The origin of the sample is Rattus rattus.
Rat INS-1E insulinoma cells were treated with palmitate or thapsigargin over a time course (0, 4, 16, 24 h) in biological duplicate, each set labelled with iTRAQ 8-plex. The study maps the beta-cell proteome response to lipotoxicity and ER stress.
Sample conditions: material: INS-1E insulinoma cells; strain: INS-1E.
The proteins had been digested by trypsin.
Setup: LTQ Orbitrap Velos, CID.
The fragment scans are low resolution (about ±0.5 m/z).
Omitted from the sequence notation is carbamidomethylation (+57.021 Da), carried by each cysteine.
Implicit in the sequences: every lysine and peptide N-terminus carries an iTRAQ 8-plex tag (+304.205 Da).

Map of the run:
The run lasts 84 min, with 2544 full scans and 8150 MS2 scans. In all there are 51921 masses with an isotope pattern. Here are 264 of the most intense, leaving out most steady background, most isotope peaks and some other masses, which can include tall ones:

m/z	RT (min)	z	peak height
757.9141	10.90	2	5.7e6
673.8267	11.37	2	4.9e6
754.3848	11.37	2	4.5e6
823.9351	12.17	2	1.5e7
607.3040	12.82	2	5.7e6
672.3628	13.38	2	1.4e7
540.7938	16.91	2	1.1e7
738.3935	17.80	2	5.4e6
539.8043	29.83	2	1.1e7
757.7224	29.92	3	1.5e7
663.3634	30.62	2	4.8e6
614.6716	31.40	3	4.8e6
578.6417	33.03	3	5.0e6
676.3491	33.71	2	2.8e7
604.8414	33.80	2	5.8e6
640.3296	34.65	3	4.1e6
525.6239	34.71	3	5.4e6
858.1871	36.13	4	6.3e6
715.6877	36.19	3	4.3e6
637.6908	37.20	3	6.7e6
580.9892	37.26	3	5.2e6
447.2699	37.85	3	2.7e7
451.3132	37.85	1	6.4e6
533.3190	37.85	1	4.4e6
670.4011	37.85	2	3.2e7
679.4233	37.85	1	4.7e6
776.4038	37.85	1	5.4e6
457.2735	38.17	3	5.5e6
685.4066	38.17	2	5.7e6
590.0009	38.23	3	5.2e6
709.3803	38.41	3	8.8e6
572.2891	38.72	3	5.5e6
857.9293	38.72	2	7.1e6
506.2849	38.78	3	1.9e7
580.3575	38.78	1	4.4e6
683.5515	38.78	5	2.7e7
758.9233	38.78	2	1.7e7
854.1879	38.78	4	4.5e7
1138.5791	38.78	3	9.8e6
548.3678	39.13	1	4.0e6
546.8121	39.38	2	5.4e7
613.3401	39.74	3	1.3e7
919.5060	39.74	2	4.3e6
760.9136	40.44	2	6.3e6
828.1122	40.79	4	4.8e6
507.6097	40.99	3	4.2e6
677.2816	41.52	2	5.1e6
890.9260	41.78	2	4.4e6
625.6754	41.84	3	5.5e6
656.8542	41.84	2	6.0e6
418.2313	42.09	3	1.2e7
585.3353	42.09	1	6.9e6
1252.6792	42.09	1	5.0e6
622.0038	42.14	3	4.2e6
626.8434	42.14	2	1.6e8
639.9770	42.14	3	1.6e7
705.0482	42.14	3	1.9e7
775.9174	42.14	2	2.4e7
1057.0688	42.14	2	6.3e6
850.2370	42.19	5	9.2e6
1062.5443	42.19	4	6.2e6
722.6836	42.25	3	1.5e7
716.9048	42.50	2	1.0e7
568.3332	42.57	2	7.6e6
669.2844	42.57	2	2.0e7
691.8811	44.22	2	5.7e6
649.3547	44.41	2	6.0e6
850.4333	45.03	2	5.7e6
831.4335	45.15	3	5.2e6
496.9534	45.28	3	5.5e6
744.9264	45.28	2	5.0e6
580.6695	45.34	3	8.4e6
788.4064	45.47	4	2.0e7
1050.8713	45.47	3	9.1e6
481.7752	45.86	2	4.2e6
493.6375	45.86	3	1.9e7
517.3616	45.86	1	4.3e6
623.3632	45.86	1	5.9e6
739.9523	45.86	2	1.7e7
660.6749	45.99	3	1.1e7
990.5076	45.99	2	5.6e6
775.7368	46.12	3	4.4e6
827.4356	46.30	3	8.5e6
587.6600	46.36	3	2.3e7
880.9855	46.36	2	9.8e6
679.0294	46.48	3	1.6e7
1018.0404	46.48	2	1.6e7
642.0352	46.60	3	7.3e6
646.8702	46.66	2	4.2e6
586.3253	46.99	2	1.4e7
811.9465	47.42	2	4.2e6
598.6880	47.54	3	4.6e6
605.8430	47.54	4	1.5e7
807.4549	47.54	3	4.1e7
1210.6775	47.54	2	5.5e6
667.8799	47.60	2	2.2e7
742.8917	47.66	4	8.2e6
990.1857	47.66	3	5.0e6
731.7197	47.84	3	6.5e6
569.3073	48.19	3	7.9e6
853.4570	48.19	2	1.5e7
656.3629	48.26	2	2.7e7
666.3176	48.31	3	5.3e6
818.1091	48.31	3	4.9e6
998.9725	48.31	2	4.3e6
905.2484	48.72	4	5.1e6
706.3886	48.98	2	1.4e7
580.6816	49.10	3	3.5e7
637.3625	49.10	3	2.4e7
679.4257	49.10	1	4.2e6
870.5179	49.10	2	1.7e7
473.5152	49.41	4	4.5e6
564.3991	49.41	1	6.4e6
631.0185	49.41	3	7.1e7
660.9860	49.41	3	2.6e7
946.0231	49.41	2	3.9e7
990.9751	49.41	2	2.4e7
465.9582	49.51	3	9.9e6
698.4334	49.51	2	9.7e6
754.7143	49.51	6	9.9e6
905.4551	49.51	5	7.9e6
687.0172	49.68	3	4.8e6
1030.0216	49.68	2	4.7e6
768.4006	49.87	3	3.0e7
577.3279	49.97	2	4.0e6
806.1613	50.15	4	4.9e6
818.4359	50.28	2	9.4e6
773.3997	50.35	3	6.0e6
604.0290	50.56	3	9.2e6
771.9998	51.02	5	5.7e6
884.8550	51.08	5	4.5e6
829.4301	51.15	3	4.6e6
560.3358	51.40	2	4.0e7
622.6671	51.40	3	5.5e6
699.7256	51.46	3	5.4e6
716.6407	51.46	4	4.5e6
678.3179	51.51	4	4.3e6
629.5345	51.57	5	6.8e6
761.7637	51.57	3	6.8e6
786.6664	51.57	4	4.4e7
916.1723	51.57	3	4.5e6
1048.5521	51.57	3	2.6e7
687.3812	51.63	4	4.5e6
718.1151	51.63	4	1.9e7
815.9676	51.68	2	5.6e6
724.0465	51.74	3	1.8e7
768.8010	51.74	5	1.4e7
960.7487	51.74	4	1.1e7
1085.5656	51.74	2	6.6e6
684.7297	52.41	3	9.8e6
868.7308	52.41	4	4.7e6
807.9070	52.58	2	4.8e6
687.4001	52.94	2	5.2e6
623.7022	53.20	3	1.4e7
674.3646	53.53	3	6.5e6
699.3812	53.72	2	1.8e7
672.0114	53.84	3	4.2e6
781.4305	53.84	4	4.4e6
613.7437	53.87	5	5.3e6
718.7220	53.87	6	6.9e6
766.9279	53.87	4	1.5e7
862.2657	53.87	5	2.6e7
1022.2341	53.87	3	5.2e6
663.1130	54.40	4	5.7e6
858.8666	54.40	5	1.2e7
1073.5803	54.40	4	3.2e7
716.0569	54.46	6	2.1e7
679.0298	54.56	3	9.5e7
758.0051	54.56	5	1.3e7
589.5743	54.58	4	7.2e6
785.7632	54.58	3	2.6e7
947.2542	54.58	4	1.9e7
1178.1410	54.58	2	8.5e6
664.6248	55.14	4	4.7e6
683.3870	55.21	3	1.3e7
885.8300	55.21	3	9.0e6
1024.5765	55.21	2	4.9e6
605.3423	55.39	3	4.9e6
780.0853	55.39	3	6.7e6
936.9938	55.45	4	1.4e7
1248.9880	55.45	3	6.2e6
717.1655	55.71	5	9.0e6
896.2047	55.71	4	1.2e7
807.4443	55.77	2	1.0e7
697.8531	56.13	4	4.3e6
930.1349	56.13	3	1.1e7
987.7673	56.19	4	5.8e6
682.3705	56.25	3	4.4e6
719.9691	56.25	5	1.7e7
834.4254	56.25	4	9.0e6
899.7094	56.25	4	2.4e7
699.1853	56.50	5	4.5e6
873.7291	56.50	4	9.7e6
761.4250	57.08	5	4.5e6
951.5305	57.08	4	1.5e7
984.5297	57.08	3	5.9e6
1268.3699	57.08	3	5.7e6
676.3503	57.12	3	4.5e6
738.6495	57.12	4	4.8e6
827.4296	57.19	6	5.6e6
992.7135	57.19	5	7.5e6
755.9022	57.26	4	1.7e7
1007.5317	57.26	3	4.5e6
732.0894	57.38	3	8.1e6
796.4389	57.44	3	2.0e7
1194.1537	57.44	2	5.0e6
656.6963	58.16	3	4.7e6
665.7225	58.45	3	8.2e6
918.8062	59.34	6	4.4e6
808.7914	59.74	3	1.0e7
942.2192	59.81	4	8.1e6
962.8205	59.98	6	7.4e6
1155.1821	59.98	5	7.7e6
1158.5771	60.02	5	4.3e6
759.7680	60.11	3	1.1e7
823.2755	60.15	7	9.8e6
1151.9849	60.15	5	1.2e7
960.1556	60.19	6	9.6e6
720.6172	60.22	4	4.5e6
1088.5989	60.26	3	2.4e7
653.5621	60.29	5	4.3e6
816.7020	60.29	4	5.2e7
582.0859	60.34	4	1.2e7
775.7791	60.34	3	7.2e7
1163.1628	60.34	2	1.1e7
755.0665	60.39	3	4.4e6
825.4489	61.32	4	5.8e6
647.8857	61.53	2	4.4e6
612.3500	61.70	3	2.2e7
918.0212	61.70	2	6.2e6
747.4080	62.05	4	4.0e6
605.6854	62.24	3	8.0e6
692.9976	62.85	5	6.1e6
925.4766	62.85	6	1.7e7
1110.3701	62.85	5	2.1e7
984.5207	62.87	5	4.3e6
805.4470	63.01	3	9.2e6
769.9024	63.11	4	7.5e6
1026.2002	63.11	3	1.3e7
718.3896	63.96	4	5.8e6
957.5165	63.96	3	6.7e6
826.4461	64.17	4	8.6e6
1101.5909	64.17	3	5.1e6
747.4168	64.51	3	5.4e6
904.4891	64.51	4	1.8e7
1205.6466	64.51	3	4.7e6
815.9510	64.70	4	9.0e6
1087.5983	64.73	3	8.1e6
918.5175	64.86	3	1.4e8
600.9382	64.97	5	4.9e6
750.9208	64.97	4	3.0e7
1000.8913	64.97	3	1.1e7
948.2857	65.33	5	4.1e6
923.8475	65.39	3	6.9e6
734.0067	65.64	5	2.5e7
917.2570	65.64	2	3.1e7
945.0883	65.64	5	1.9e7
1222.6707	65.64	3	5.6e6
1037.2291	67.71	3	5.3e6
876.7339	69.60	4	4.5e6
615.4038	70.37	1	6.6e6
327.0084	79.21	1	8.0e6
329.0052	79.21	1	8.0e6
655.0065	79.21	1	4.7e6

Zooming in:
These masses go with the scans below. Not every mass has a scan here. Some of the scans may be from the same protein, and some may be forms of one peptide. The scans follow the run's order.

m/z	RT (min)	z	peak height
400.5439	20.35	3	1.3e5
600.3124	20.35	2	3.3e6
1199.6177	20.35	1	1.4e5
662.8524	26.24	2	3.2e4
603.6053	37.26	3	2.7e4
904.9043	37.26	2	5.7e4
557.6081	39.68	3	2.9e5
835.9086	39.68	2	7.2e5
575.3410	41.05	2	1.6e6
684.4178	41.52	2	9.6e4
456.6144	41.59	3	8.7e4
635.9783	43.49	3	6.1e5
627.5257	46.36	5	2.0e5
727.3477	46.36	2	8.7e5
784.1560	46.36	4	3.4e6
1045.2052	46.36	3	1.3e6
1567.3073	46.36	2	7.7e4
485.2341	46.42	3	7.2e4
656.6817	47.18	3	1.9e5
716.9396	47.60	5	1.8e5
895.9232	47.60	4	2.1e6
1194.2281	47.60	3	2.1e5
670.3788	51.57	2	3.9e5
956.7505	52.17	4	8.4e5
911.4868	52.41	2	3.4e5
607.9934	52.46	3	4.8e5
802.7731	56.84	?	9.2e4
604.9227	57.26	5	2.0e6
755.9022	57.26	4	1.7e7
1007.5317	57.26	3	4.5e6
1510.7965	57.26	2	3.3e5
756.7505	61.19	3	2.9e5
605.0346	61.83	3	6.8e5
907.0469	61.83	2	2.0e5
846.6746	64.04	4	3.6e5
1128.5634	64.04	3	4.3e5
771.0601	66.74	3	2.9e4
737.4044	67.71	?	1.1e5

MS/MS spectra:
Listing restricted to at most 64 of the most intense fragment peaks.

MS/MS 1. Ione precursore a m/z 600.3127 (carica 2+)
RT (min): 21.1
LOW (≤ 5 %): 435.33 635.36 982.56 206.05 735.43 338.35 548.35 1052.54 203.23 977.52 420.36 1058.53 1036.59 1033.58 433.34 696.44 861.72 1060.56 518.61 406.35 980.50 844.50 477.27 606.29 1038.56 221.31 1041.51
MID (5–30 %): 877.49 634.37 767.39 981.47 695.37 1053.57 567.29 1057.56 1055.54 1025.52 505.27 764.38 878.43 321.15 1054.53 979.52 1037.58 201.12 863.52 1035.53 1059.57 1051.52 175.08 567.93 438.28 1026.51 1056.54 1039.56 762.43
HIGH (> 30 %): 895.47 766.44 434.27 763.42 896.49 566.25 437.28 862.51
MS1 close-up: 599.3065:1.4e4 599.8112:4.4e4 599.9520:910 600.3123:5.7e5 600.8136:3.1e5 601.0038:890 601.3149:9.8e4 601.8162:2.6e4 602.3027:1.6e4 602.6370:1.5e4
Top hit: EAEEVYR
Confidence: 99%
Source protein: RNA-binding protein Luc7-like (Luc7l2, B2RYP6, Rattus norvegicus)
Identified fragments: y1 (175.08), y2-NH3 (321.15), y2 (338.35), a1 (406.35), b1 (434.27), b1 M+1 (435.33), y3 (437.28), y3 M+1 (438.28), a2 (477.27), b2 (505.27), y4-H2O (548.35), y4 (566.25), y4 M+1 (567.29), a3 (606.29), b3 (634.37), b3 M+1 (635.36), y5 (695.37), y5 M+1 (696.44), a4 (735.43), b4 (763.42), b4 M+1 (764.38), y6 (766.44), y6 M+1 (767.39), b5-H2O (844.50), b5 (862.51), b5 M+1 (863.52), b6 (1025.52), b6 M+1 (1026.51)

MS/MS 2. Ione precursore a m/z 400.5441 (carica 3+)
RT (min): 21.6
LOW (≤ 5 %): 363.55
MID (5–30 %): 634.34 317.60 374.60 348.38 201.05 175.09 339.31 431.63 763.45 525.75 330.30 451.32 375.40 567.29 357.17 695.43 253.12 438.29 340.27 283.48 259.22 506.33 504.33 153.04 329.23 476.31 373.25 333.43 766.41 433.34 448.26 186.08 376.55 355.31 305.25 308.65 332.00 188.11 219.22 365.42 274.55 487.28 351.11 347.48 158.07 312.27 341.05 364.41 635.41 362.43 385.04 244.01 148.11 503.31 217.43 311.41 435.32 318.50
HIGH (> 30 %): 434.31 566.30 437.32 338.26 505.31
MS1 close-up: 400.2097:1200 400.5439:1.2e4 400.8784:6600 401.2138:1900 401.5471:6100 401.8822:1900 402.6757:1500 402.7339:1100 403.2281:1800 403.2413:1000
Same neutral mass as scan 1, at another charge. Recurring here: that scan's b3, b4, y1, y2, y3, y4, y5 and y6.
Top hit: EAEEVYR
Confidence: 99%
Source protein: RNA-binding protein Luc7-like (Luc7l2, B2RYP6, Rattus norvegicus)
Identified fragments: y1 (175.09), y3 2+ (219.22), y2 (338.26), y5 2+ (348.38), b4-H2O 2+ (373.25), b1 (434.31), b1 M+1 (435.32), y3 (437.32), y3 M+1 (438.29), b2-H2O (487.28), b6-H2O 2+ (504.33), b2 (505.31), b2 M+1 (506.33), y4 (566.30), y4 M+1 (567.29), b3 (634.34), b3 M+1 (635.41), y5 (695.43), b4 (763.45), y6 (766.41)

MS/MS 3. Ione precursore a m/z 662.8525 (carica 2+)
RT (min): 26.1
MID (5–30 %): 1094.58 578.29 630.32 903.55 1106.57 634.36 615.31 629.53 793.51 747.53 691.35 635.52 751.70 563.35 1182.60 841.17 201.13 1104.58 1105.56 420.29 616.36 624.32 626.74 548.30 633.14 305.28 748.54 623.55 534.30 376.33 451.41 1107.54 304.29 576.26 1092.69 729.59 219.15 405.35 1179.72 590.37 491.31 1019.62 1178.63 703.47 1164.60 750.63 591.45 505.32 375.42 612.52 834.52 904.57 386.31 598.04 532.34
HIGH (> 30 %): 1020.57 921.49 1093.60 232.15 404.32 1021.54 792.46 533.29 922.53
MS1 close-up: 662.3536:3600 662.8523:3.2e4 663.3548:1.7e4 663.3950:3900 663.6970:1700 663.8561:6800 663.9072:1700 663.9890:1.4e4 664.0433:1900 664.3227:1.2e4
Top hit: VETISSGDGR
Confidence: 99%
Source protein: Peptidyl-prolyl cis-trans isomerase FKBP1A (Fkbp1a, Q62658, Rattus norvegicus)
Identified fragments: y2 (232.15), a1 (376.33), y4-H2O (386.31), b1 (404.32), b1 M+1 (405.35), y5 (491.31), a2 (505.32), b2 (533.29), b2 M+1 (534.30), y6 (578.29), b3 (634.36), y7 (691.35), b4-H2O (729.59), b4 (747.53), b4 M+1 (748.54), y8 (792.46), y8 M+1 (793.51), b5 (834.52), b6-H2O (903.55), b6-H2O M+1 (904.57), y9 (921.49), y9 M+1 (922.53), b8 (1093.60), b8 M+1 (1094.58)

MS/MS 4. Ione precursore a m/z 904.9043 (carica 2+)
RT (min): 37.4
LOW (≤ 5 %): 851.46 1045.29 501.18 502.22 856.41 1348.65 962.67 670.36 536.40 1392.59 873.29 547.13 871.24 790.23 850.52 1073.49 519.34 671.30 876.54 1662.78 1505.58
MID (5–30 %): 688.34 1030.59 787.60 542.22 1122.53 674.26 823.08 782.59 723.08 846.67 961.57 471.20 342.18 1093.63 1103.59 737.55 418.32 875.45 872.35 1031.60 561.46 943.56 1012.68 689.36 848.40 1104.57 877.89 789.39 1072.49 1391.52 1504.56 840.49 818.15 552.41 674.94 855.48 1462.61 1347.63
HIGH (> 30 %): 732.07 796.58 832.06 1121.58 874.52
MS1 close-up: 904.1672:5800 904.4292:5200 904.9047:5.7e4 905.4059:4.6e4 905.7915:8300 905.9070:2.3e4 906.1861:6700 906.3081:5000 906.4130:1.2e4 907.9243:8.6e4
Top hit: LTW(+31.99)HSCPEDEAQ
Confidence: 90%
Source protein: Chromobox 3 (Cbx3, Q5RJK5, Rattus norvegicus)
Identified fragments: b1 (418.32), b2 (519.34), b6 2+ (561.46), y6-H2O (670.36), y6 (688.34), y6 M+1 (689.36), b9-H2O 2+ (723.08), b9 2+ (732.07), b3 (737.55), b10-H2O 2+ (787.60), b10 2+ (796.58), b11-H2O 2+ (823.08), b11 2+ (832.06), a4 (846.67), y7 (848.40), b4 (874.52), b4 M+1 (875.45), b5-H2O (943.56), b5 (961.57), b5 M+1 (962.67), y9 (1072.49), y9 M+1 (1073.49), a6 (1093.63), b6-H2O (1103.59), b6 (1121.58), b6 M+1 (1122.53), b8 (1347.63), b8 M+1 (1348.65), y11 (1391.52), y11 M+1 (1392.59), b9 (1462.61), b11 (1662.78)

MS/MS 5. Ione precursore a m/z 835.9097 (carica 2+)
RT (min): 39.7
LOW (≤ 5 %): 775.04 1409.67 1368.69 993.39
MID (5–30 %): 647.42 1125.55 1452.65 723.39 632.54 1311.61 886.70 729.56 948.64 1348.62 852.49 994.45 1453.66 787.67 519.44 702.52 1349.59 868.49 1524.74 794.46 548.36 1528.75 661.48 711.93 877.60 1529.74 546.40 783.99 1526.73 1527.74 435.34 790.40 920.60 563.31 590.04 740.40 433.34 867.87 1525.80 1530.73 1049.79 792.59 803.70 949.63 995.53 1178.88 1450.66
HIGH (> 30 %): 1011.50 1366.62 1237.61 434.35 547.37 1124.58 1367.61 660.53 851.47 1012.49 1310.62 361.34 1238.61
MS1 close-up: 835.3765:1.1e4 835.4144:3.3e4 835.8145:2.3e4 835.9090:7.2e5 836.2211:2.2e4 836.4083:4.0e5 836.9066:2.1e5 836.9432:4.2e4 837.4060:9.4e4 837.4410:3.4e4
Top hit: ELICGACSDVSR
Confidence: 99%
Source protein: RCR-type E3 ubiquitin transferase (Mycbp2, A0A8I6A2N3, Rattus norvegicus)
Identified fragments: y3 (361.34), b1 (434.35), b1 M+1 (435.34), a2 (519.44), y5-NH3 (546.40), b2 (547.37), b2 M+1 (548.36), y5 (563.31), a3 (632.54), b3 (660.53), b3 M+1 (661.48), y6 (723.39), a4 (792.59), y7 (794.46), y8 (851.47), y8 M+1 (852.49), b5 (877.60), a6 (920.60), b6 (948.64), b6 M+1 (949.63), y9-H2O (993.39), y9-NH3 (994.45), y9-NH3 M+1 (995.53), y9 (1011.50), y9 M+1 (1012.49), y10 (1124.58), y10 M+1 (1125.55), y11 (1237.61), y11 M+1 (1238.61), b9 (1310.62), b9 M+1 (1311.61), b10 (1409.67)

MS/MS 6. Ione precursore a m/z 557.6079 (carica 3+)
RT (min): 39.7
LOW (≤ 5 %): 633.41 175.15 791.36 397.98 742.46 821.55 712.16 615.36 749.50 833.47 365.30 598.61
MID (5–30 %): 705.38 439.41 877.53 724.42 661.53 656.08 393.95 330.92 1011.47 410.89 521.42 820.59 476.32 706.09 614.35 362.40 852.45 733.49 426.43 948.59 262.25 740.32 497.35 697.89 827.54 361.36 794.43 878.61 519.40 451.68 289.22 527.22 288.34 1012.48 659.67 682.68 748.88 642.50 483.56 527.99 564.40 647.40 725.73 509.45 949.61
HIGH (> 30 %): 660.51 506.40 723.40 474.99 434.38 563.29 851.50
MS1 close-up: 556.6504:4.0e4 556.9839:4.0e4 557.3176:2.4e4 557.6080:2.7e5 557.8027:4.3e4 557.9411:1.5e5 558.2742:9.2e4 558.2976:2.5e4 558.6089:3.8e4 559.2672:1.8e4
Same neutral mass as scan 5, in a different charge state and at about the same time. Shared peaks include scan 5's b5, b6, y3, y5, y6, y7, y8 and y9.
Top hit: ELICGACSDVSR
Confidence: 99%
Source protein: RCR-type E3 ubiquitin transferase (Mycbp2, A0A8I6A2N3, Rattus norvegicus)
Identified fragments: y1 (175.15), y2 (262.25), b3 2+ (330.92), y3 (361.36), y6 2+ (362.40), y7 2+ (397.98), b4 2+ (410.89), y8 2+ (426.43), b1 (434.38), b5 2+ (439.41), b6 2+ (474.99), y4 (476.32), y9-H2O 2+ (497.35), y9 2+ (506.40), a2 (519.40), y5 (563.29), y5 M+1 (564.40), b8 2+ (598.61), b3-H2O (642.50), b9 2+ (656.08), b3 (660.51), b3 M+1 (661.53), b10 2+ or y6-H2O (705.38), y6 (723.40), y6 M+1 (724.42), b11 2+ (748.88), y7 (794.43), b4 (820.59), b4 M+1 (821.55), y8-H2O (833.47), y8 (851.50), y8 M+1 (852.45), b5 (877.53), b5 M+1 (878.61), b6 (948.59), b6 M+1 (949.61), y9 (1011.47), y9 M+1 (1012.48)

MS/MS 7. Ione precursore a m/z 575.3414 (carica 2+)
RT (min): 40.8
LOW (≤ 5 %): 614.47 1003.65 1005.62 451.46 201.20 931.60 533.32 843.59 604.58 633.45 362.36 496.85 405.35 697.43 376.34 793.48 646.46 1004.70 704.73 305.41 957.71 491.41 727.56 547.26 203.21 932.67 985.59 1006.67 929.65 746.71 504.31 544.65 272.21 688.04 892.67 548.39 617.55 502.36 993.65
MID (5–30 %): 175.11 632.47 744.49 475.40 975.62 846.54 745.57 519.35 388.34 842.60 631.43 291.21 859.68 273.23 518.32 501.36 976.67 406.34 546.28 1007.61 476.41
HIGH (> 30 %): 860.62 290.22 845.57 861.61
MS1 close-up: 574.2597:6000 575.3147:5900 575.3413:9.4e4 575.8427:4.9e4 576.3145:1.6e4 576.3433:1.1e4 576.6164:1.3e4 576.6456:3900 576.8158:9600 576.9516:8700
Top hit: TLIIDDR
Confidence: 99%
Source protein: [Pyruvate dehydrogenase [acetyl-transferring]]-phosphatase 2, mitochondrial (Pdp2, O88484, Rattus norvegicus)
Identified fragments: y1 (175.11), y2-H2O (272.21), y2-NH3 (273.23), y2 (290.22), y3 (405.35), b1 (406.34), a2 (491.41), y4 (518.32), b2 (519.35), a3 (604.58), y5 (631.43), b3 (632.47), b3 M+1 (633.45), b4-H2O (727.56), y6 (744.49), b4 (745.57), b4 M+1 (746.71), b5-H2O (842.60), b5-H2O M+1 (843.59), b5 (860.62), b5 M+1 (861.61), b6-H2O (957.71), b6 (975.62), b6 M+1 (976.67)

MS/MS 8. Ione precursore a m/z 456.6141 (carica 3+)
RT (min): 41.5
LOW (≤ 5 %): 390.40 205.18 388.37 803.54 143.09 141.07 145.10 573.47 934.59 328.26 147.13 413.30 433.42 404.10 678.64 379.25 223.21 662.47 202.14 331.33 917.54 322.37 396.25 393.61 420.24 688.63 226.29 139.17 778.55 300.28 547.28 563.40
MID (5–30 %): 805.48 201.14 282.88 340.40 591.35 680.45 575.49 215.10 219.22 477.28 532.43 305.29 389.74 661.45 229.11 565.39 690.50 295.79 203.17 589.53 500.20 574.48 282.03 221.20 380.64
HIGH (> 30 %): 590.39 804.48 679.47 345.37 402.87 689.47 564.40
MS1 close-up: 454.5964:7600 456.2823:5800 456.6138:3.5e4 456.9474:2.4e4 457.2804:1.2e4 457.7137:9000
Top hit: GDIVDIK
Confidence: 95%
Source protein: Large ribosomal subunit protein eL21 (Rpl21, P20280, Rattus norvegicus)
Identified fragments: y2 2+ (282.88), y3 2+ (340.40), b4 2+ (345.37), y4 2+ (389.74), b5 2+ (402.87), y1-H2O (433.42), b2 (477.28), y2 (564.40), y2 M+1 (565.39), b3 (590.39), b3 M+1 (591.35), y3-H2O (661.45), y3 (679.47), y3 M+1 (680.45), b4 (689.47), b4 M+1 (690.50), y4 (778.55), b5 (804.48), b5 M+1 (805.48), b6 (917.54)

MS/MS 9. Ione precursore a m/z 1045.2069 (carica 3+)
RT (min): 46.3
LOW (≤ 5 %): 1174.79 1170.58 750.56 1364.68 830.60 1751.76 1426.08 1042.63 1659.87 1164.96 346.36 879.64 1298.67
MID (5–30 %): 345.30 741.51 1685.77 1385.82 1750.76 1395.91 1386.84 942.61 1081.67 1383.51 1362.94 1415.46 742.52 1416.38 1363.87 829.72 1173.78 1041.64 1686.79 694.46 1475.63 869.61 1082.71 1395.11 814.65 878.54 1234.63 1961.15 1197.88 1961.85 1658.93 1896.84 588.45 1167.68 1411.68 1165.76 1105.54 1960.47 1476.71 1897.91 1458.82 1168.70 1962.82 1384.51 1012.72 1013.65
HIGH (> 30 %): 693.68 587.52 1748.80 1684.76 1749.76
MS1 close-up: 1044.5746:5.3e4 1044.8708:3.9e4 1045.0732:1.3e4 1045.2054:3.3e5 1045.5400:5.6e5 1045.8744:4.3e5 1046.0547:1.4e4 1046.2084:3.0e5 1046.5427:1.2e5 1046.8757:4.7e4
Top hit: M(+15.99)QAYQYEQISADPDKPLADGIR
Confidence: 99%
Source protein: SPT6 homolog, histone chaperone and transcription elongation factor (Supt6h, F1LR36, Rattus norvegicus)
Identified fragments: y3 (345.30), y8 2+ (587.52), y10 2+ (693.68), y7 (741.51), y7 M+1 (742.52), b4 (814.65), b5 (942.61), b6 (1105.54), y8 (1173.78), y8 M+1 (1174.79), b7 (1234.63), b8 (1362.94), b8 M+1 (1363.87), y10 (1385.82), y10 M+1 (1386.84), b9-NH3 (1458.82), b9 (1475.63), b9 M+1 (1476.71), y13 (1658.93), y13 M+1 (1659.87), b12 (1748.80), b12 M+1 (1749.76), b14 (1961.15)

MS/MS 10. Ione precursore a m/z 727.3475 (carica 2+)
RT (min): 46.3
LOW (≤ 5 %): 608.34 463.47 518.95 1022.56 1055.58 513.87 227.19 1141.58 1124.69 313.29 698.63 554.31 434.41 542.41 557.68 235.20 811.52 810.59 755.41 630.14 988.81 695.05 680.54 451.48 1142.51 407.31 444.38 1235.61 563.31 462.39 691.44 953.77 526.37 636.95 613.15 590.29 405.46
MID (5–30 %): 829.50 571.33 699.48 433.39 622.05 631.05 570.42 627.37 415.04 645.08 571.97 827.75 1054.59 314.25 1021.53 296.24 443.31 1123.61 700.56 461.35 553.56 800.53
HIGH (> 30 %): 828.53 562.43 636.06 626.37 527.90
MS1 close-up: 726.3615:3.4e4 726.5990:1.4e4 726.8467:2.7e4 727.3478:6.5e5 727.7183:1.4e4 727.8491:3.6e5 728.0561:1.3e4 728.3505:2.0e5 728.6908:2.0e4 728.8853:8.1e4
Top hit: QHEEPESFF
Confidence: 99%
Source protein: Protein SET (Set, Q63945, Rattus norvegicus)
Identified fragments: y2-NH3 (296.24), y2 (313.29), b4 2+ (415.04), b1 (433.39), b1 M+1 (434.41), b6 2+ (527.90), a2 (542.41), b7-H2O 2+ (562.43), b2 (570.42), b7 2+ (571.33), y5-H2O (608.34), y5 (626.37), y5 M+1 (627.37), b8-H2O 2+ (636.06), b8 2+ (645.08), b3 (699.48), b3 M+1 (700.56), y6 (755.41), a4 (800.53), b4-H2O (810.59), b4-NH3 (811.52), b4 (828.53), b4 M+1 (829.50), y8 (1021.53), y8 M+1 (1022.56), b6 (1054.59), b6 M+1 (1055.58), b7-H2O (1123.61), b7 (1141.58), b7 M+1 (1142.51)

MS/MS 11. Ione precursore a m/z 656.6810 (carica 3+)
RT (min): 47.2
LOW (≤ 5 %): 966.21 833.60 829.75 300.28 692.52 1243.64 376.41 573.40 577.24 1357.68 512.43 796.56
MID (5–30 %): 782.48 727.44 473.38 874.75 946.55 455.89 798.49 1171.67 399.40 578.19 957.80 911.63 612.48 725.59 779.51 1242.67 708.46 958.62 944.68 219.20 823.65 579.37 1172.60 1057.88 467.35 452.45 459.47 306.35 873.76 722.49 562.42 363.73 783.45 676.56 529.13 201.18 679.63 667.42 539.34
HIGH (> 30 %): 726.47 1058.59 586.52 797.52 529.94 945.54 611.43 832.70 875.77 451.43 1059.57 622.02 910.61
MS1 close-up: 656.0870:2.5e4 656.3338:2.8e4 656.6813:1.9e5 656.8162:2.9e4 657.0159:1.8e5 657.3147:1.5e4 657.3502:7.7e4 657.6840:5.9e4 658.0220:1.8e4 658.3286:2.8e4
Top hit: AYQDYILADCK
Confidence: 99%
Source protein: SHC SH2 domain-binding protein 1 (Shcbp1, A0A0G2K2J0, Rattus norvegicus)
Identified fragments: y2 2+ (306.35), y3 2+ (363.73), b1 (376.41), y4 2+ (399.40), y1 (451.43), y1 M+1 (452.45), y5 2+ (455.89), b5 2+ (473.38), y6 2+ (512.43), b6 2+ (529.94), b2 (539.34), b7 2+ (586.52), y2 (611.43), y2 M+1 (612.48), b8 2+ (622.02), b3 (667.42), b9 2+ (679.63), y3-H2O (708.46), y3 (726.47), y3 M+1 (727.44), y4-H2O (779.51), b4 (782.48), b4 M+1 (783.45), y4 (797.52), y4 M+1 (798.49), y5 (910.61), y5 M+1 (911.63), b5 (945.54), b5 M+1 (946.55), b6 (1058.59), b6 M+1 (1059.57), b7 (1171.67), b7 M+1 (1172.60), b8 (1242.67), b8 M+1 (1243.64), b9 (1357.68)

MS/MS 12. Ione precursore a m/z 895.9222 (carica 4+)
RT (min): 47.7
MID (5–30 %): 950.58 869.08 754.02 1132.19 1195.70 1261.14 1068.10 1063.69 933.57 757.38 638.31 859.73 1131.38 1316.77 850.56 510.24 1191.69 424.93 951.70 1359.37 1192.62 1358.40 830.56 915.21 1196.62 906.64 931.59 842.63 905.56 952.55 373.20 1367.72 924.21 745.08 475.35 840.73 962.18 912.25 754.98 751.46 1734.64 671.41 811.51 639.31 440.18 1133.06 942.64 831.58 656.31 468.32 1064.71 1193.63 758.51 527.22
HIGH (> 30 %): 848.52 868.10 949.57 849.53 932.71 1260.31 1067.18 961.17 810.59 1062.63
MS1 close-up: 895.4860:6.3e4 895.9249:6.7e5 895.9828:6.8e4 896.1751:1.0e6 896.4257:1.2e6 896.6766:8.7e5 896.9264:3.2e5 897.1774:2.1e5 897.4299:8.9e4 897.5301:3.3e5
Top hit: YCEERESTFLDEGPDEQEITPLQHTPR
Confidence: 99%
Source protein: Microtubule-associated protein 1A (Map1a, P34926, Rattus norvegicus)
Identified fragments: y3 (373.20), y7 2+ (424.93), a1 (440.18), b1 (468.32), y8 2+ (475.35), y4 (510.24), y5 (638.31), y5 M+1 (639.31), y6 (751.46), b9 2+ (754.02), b3 (757.38), b3 M+1 (758.51), b10 2+ (810.59), y7 (848.52), y7 M+1 (849.53), y15 2+ (859.73), b11 2+ (868.10), y16-H2O 2+ (915.21), y16 2+ (924.21), y8-H2O (931.59), b12 2+ (932.71), y8 (949.57), y8 M+1 (950.58), b13 2+ (961.17), y9 (1062.63), y9 M+1 (1063.69), b15 2+ (1067.18), b16 2+ (1131.38), y10 (1191.69), y10 M+1 (1192.62), b17 2+ (1195.70), b18 2+ (1260.31), b19 2+ (1316.77), b20-H2O 2+ (1358.40)

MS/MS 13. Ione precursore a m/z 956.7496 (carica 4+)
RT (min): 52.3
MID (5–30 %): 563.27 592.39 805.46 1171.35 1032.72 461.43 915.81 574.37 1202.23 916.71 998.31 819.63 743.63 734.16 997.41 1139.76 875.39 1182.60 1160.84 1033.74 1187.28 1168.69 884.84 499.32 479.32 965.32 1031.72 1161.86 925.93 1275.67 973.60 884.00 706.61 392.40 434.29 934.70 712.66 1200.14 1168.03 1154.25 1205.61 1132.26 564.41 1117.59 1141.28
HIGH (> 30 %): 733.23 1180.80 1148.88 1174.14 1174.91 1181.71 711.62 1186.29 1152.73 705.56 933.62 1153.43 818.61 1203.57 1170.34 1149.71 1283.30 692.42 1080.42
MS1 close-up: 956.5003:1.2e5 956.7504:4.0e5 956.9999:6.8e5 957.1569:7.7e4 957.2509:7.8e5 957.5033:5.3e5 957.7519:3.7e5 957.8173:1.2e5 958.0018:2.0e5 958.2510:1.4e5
Top hit: SSILLDVKPW(+15.99)DDETDM(+15.99)TKLEECVR
Confidence: 50%
Not ruled out: SSILLDVKP(+15.99)WDDETDM(+15.99)TKLEECVR (25%); other (25%)
Too few site-determining ions to place the modification firmly.
Source protein: Elongation factor 1-beta (Eef1b2, A6IPG1, Rattus norvegicus), if the peptide is right
Identified fragments, taking the likeliest candidate: b1 (392.40), y3 (434.29), b2-H2O (461.43), b2 (479.32), y4 (563.27), b3-H2O (574.37), b3 (592.39), y5 (692.42), b4 (705.56), b4 M+1 (706.61), b8 2+ (733.23), y9 2+ (743.63), y6 (805.46), b5 (818.61), b5 M+1 (819.63), b6 (933.62), b6 M+1 (934.70), y13 2+ (973.60), b7 (1032.72), b7 M+1 (1033.74), y15 2+ (1132.26), b15 2+ (1170.34), y16 2+ (1180.80)

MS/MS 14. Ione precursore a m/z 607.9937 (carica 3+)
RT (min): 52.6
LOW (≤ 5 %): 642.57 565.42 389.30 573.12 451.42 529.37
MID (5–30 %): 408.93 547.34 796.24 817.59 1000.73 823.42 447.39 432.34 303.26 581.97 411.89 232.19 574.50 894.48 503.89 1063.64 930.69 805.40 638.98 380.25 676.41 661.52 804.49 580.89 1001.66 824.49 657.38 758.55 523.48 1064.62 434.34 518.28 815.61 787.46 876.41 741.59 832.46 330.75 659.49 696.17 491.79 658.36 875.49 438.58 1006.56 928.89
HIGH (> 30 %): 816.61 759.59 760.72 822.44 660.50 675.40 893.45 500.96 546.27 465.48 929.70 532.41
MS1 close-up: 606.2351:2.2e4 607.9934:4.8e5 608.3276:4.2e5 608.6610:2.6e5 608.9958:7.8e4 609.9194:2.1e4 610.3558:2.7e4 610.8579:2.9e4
Top hit: ELLVGLAM(+15.99)ENEAGR
Confidence: 99%
Source protein: Activator of HSP90 ATPase homolog 2 (Ahsa2, A0A8I6ACS3, Rattus norvegicus)
Identified fragments: y2 (232.19), y3 (303.26), b5 2+ (408.93), y7 2+ (411.89), y4 (432.34), b1 (434.34), y8 2+ (447.39), b6 2+ (465.48), b7 2+ (500.96), y9 2+ (503.89), y10-H2O 2+ (523.48), y10 2+ (532.41), y5 (546.27), b8-H2O 2+ (565.42), b8 2+ (574.50), y11 2+ (581.97), b3-H2O (642.57), y6-H2O (657.38), b3 (660.50), b3 M+1 (661.52), y6 (675.40), y6 M+1 (676.41), b10 2+ (696.17), b4-H2O (741.59), b4 (759.59), b12 2+ (796.24), y7-NH3 (805.40), b13-H2O 2+ (815.61), b5 (816.61), b5 M+1 (817.59), y7 (822.44), y7 M+1 (823.42), y8-H2O (875.49), y8-NH3 (876.41), y8 (893.45), y8 M+1 (894.48), b6 (929.70), b6 M+1 (930.69), b7 (1000.73), b7 M+1 (1001.66), y9 (1006.56), y10 (1063.64), y10 M+1 (1064.62)

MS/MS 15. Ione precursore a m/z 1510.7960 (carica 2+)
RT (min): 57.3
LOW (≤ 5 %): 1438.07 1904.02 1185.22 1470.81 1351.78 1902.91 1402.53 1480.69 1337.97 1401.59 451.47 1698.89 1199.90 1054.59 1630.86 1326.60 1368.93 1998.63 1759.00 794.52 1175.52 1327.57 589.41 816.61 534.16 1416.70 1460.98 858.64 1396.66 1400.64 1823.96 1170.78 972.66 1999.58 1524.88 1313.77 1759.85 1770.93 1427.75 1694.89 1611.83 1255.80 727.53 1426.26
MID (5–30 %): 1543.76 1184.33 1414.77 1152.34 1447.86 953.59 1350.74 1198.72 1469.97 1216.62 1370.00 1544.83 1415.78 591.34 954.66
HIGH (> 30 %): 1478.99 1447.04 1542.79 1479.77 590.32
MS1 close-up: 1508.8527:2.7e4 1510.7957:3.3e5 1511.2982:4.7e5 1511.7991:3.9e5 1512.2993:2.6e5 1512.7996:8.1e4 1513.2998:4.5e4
Top hit: GLDPERIIGATDSSGELM(+15.99)FLM(+15.99)K
Confidence: 99%
Source protein: Chromobox 3 (Cbx3, Q5RJK5, Rattus norvegicus)
Identified fragments: y1 (451.47), b3 (590.32), b3 M+1 (591.34), b5 (816.61), y4 (858.64), b6 (972.66), a8 (1170.78), b8 (1198.72), b8 M+1 (1199.90), b9 (1255.80), b10 (1326.60), b10 M+1 (1327.57), b11 (1427.75), y10 (1478.99), b12-H2O (1524.88), b12 (1542.79), b12 M+1 (1543.76), b13-H2O (1611.83), b14-H2O (1698.89), b16 (1902.91), b16 M+1 (1904.02)

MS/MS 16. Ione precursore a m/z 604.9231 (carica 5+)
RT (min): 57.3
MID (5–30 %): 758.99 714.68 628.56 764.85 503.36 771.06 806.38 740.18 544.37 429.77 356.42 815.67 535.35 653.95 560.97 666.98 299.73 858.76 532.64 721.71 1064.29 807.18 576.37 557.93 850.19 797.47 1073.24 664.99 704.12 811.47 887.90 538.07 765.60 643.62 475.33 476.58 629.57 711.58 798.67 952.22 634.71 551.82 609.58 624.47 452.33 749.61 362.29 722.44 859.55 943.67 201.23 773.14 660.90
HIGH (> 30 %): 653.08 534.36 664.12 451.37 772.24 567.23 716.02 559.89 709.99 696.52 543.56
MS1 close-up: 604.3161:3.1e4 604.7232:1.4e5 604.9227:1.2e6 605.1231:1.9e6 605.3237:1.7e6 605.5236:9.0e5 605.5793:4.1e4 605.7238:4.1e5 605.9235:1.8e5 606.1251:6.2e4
Top hit: GLDPERIIGATDSSGELM(+15.99)FLM(+15.99)K
Confidence: 99%
Source protein: Chromobox 3 (Cbx3, Q5RJK5, Rattus norvegicus)
Identified fragments: y2 2+ (299.73), y3 2+ (356.42), b1 (362.29), y1 (451.37), y1 M+1 (452.33), b2 (475.33), y5 2+ (503.36), b7 2+ (543.56), y6 2+ (559.89), y7 2+ (624.47), b9 2+ (628.56), y8 2+ (653.08), b10 2+ (664.12), y9 2+ (696.52), y3 (711.58), b11 2+ (714.68), y10 2+ (740.18), b12 2+ (772.24), y11 2+ (797.47), b13 2+ (815.67), b16 2+ (952.22), b18-H2O 2+ (1073.24)

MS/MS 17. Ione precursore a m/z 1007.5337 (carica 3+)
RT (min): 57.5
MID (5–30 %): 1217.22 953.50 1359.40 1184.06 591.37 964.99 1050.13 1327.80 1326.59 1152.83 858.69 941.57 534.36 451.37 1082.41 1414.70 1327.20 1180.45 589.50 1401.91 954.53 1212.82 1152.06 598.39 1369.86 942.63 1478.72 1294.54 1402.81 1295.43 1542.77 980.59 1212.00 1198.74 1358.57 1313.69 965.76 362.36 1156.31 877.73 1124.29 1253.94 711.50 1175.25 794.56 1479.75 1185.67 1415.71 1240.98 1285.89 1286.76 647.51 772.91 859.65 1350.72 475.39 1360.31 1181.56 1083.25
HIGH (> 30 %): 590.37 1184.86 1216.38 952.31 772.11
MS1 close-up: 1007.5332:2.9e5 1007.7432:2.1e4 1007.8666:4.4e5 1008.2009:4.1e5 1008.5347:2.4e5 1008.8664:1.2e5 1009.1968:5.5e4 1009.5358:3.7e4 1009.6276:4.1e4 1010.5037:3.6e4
The same neutral mass as scan 16, at another charge and at about the same time. The peaks in common include that scan's b1, b2, b12 2+, b16 2+, y1 and y3.
Top hit: GLDPERIIGATDSSGELM(+15.99)FLM(+15.99)K
Confidence: 99%
Source protein: Chromobox 3 (Cbx3, Q5RJK5, Rattus norvegicus)
Identified fragments: b1 (362.36), y1 (451.37), b2 (475.39), b3 (590.37), b3 M+1 (591.37), y2 (598.39), y3 (711.50), b12 2+ (772.11), y4 (858.69), y4 M+1 (859.65), b16 2+ (952.31), b18 2+ (1082.41), b8 (1198.74), b20 2+ (1212.00), y19 2+ (1216.38), b21 2+ (1285.89), y10 (1478.72), y10 M+1 (1479.75), b12 (1542.77)

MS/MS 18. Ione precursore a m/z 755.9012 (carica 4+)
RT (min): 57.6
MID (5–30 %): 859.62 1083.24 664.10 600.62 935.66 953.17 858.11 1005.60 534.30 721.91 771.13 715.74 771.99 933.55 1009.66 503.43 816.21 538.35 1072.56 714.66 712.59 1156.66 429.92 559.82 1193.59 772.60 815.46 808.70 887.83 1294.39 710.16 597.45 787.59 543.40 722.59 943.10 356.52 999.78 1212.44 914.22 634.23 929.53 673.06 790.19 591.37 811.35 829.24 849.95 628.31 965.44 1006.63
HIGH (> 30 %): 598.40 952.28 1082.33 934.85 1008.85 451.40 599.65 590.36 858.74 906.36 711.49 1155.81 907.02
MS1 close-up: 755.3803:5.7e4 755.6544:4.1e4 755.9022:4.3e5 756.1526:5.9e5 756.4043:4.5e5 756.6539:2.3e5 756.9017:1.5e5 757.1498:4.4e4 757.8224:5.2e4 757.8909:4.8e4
Same neutral mass as scan 16, in a different charge state and at about the same time. Recurring here: that scan's b10 2+, b11 2+, b13 2+, b16 2+, y1, y3, y5 2+ and y6 2+.
Top hit: GLDPERIIGATDSSGELM(+15.99)FLM(+15.99)K
Confidence: 99%
Source protein: Chromobox 3 (Cbx3, Q5RJK5, Rattus norvegicus)
Identified fragments: y4 2+ (429.92), y1 (451.40), y5 2+ (503.43), b7 2+ (543.40), y6 2+ (559.82), b3 (590.36), b3 M+1 (591.37), y2 (598.40), b9 2+ (628.31), b10 2+ (664.10), y3 (711.49), y3 M+1 (712.59), b11 2+ (714.66), y19 3+ (811.35), b13 2+ (815.46), b14-H2O 2+ (849.95), y4 or b14 2+ (858.74), b16-H2O 2+ (943.10), b16 2+ (952.28), b17-H2O 2+ (999.78), y5 (1005.60), y5 M+1 (1006.63), b17 2+ (1008.85), b18 2+ (1082.33), b19 2+ (1155.81), b20 2+ (1212.44)

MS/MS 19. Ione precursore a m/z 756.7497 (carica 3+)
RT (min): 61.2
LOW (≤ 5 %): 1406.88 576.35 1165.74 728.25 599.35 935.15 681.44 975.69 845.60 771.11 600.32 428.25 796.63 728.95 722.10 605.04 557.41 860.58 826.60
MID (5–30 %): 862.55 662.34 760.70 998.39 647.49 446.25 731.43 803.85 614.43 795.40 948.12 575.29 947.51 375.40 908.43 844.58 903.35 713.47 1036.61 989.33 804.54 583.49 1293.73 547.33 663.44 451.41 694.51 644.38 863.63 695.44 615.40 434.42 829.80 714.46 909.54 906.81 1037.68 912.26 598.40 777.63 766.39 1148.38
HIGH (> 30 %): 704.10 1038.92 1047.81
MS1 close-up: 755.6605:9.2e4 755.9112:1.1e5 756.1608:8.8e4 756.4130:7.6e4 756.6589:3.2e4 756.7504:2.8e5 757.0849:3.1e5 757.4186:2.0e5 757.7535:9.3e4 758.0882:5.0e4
Top hit: EIFTLQEQLLSSEATVR
Confidence: 99%
Source protein: Vimentin-type intermediate filament-associated coiled-coil protein (Vmac, Q6QZQ4, Rattus norvegicus)
Identified fragments: y7 2+ or y3 (375.40), y4-H2O (428.25), y4 (446.25), b2 (547.33), y5 (575.29), y5 M+1 (576.35), b7 2+ (583.49), y6-H2O (644.38), b8 2+ (647.49), y6 (662.34), y6 M+1 (663.44), b3 (694.51), b9 2+ (704.10), y7-H2O (731.43), b10 2+ (760.70), b4 (795.40), b11 2+ (803.85), y8 (862.55), y8 M+1 (863.63), b5 (908.43), b5 M+1 (909.54), b14 2+ (947.51), b15 2+ (998.39), b6 (1036.61), b6 M+1 (1037.68), b16-H2O 2+ (1038.92), b16 2+ (1047.81), b7 (1165.74), b8 (1293.73), b9 (1406.88)

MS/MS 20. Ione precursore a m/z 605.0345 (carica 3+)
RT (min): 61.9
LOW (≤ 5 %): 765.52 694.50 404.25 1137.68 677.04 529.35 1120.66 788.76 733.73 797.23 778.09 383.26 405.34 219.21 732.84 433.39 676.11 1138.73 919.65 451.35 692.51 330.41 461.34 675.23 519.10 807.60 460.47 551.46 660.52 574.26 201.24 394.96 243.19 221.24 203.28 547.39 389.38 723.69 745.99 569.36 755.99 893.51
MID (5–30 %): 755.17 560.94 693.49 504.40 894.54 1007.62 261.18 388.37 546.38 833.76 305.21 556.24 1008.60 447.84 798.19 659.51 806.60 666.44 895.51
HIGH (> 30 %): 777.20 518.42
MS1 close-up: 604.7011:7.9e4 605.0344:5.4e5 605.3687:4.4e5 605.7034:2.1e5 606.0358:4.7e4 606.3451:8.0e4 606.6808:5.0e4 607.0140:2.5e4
Top hit: VFDVELLKLE
Confidence: 99%
Source protein: Peptidyl-prolyl cis-trans isomerase FKBP1A (Fkbp1a, Q62658, Rattus norvegicus)
Identified fragments: y2 (261.18), b1 (404.25), b5 2+ (447.84), b6 2+ (504.40), b7 2+ (560.94), b3 (666.44), y3 (693.49), y3 M+1 (694.50), b4 (765.52), b8 2+ (777.20), y4 (806.60), y4 M+1 (807.60), b9 2+ (833.76), b5 (894.54), b5 M+1 (895.51), y5 (919.65), b6 (1007.62), b6 M+1 (1008.60), b7 (1120.66)

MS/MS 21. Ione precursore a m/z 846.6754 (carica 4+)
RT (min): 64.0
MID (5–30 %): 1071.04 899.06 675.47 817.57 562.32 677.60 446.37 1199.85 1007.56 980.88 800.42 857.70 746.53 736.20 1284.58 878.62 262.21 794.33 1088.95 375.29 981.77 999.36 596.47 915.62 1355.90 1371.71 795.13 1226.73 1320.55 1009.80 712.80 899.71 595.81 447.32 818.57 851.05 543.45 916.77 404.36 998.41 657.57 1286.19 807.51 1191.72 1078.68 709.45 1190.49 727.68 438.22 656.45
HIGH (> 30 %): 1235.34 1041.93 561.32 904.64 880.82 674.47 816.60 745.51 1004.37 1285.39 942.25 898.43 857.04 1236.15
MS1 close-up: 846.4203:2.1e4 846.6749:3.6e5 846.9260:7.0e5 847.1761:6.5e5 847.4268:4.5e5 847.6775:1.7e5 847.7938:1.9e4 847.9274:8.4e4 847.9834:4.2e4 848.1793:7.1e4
Top hit: VW(+31.99)NAAENSYVETLFGHQDAVAALDALSR
Confidence: 85%
Not ruled out: other (15%)
Source protein: U3 small nucleolar RNA-interacting protein 2 (Rrp9, F7EPW8, Rattus norvegicus)
Identified fragments: y2 (262.21), y3 (375.29), b1 (404.36), y4 (446.37), y4 M+1 (447.32), y5-H2O (543.45), y5 (561.32), y5 M+1 (562.32), y6-H2O (656.45), y6 (674.47), y6 M+1 (675.47), y7 (745.51), y7 M+1 (746.53), b4 (807.51), y8 (816.60), y8 M+1 (817.57), b12 2+ (851.05), b5 (878.62), y9 (915.62), b14 2+ (980.88), b6 (1007.56), b15 2+ (1009.80), y20 2+ (1088.95), b8-NH3 (1191.72), b18 2+ (1199.85), b19 2+ (1235.34), b20 2+ (1284.58), b21 2+ (1320.55), b22 2+ (1355.90), b9 (1371.71)

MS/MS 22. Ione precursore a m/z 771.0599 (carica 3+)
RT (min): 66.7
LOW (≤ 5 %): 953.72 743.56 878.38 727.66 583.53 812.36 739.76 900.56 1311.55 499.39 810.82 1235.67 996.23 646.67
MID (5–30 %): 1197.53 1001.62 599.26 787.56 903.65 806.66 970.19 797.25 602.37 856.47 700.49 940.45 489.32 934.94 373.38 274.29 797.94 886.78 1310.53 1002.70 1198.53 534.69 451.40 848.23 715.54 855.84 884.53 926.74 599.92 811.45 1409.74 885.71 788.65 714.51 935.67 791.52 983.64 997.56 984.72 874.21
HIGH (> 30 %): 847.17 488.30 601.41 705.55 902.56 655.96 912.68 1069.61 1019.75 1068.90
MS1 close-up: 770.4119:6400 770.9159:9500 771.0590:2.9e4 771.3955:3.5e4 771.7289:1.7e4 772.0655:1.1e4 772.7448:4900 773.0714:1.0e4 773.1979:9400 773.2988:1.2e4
Top hit: unassigned

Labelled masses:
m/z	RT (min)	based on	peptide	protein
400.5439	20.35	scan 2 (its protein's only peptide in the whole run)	EAEEVYR	Luc7l2 (rests on one peptide)
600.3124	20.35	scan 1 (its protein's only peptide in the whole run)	EAEEVYR	Luc7l2 (rests on one peptide)
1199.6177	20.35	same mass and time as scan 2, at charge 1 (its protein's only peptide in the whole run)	EAEEVYR	Luc7l2 (rests on one peptide)
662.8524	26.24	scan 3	VETISSGDGR	Fkbp1a
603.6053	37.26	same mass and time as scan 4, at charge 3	LTW(+31.99)HSCPEDEAQ	Cbx3
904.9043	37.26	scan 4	LTW(+31.99)HSCPEDEAQ	Cbx3
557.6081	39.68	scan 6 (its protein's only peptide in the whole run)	ELICGACSDVSR	Mycbp2 (rests on one peptide)
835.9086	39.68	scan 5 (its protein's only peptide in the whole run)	ELICGACSDVSR	Mycbp2 (rests on one peptide)
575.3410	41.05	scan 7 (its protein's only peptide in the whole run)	TLIIDDR	Pdp2 (rests on one peptide)
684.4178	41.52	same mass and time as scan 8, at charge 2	GDIVDIK	Rpl21
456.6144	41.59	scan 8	GDIVDIK	Rpl21
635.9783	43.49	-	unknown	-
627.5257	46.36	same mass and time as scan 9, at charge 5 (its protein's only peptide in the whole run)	M(+15.99)QAYQYEQISADPDKPLADGIR	Supt6h (rests on one peptide)
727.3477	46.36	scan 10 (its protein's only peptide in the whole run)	QHEEPESFF	Set (rests on one peptide)
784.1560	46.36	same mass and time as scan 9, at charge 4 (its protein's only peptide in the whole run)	M(+15.99)QAYQYEQISADPDKPLADGIR	Supt6h (rests on one peptide)
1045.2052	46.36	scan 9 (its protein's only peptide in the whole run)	M(+15.99)QAYQYEQISADPDKPLADGIR	Supt6h (rests on one peptide)
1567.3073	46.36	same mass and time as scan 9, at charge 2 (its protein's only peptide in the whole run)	M(+15.99)QAYQYEQISADPDKPLADGIR	Supt6h (rests on one peptide)
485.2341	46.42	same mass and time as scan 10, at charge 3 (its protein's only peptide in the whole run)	QHEEPESFF	Set (rests on one peptide)
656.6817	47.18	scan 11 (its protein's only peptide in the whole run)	AYQDYILADCK	Shcbp1 (rests on one peptide)
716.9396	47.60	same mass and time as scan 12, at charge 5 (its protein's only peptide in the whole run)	YCEERESTFLDEGPDEQEITPLQHTPR	Map1a (rests on one peptide)
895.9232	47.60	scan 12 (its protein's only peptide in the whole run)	YCEERESTFLDEGPDEQEITPLQHTPR	Map1a (rests on one peptide)
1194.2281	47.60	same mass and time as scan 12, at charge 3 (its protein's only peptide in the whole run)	YCEERESTFLDEGPDEQEITPLQHTPR	Map1a (rests on one peptide)
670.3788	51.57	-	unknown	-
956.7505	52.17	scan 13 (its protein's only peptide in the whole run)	SSILLDVKPW(+15.99)DDETDM(+15.99)TKLEECVR (uncertain)	Eef1b2, if the peptide is right (rests on one peptide)
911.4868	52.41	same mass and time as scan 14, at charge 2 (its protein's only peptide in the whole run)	ELLVGLAM(+15.99)ENEAGR	Ahsa2 (rests on one peptide)
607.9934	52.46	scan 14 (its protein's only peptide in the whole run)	ELLVGLAM(+15.99)ENEAGR	Ahsa2 (rests on one peptide)
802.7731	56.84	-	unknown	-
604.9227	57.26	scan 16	GLDPERIIGATDSSGELM(+15.99)FLM(+15.99)K	Cbx3
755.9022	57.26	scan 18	GLDPERIIGATDSSGELM(+15.99)FLM(+15.99)K	Cbx3
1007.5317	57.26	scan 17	GLDPERIIGATDSSGELM(+15.99)FLM(+15.99)K	Cbx3
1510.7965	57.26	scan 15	GLDPERIIGATDSSGELM(+15.99)FLM(+15.99)K	Cbx3
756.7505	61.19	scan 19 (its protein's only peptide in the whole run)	EIFTLQEQLLSSEATVR	Vmac (rests on one peptide)
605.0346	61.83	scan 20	VFDVELLKLE	Fkbp1a
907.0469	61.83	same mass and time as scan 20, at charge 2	VFDVELLKLE	Fkbp1a
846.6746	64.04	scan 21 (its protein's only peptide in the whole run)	VW(+31.99)NAAENSYVETLFGHQDAVAALDALSR	Rrp9 (rests on one peptide)
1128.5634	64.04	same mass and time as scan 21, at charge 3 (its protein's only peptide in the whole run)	VW(+31.99)NAAENSYVETLFGHQDAVAALDALSR	Rrp9 (rests on one peptide)
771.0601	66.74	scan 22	unknown	-
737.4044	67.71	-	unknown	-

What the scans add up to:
- Scans 3 and 20: 2 peptides of Peptidyl-prolyl cis-trans isomerase FKBP1A (Fkbp1a, Q62658, Rattus norvegicus). These scans cover residues 5-14 and 99-108 of its 108 residues.
- Scans 4, 15, 16, 17 and 18: 2 peptides of Chromobox 3 (Cbx3, Q5RJK5, Rattus norvegicus). These scans cover residues 120-141 and 172-183 of its 183 residues.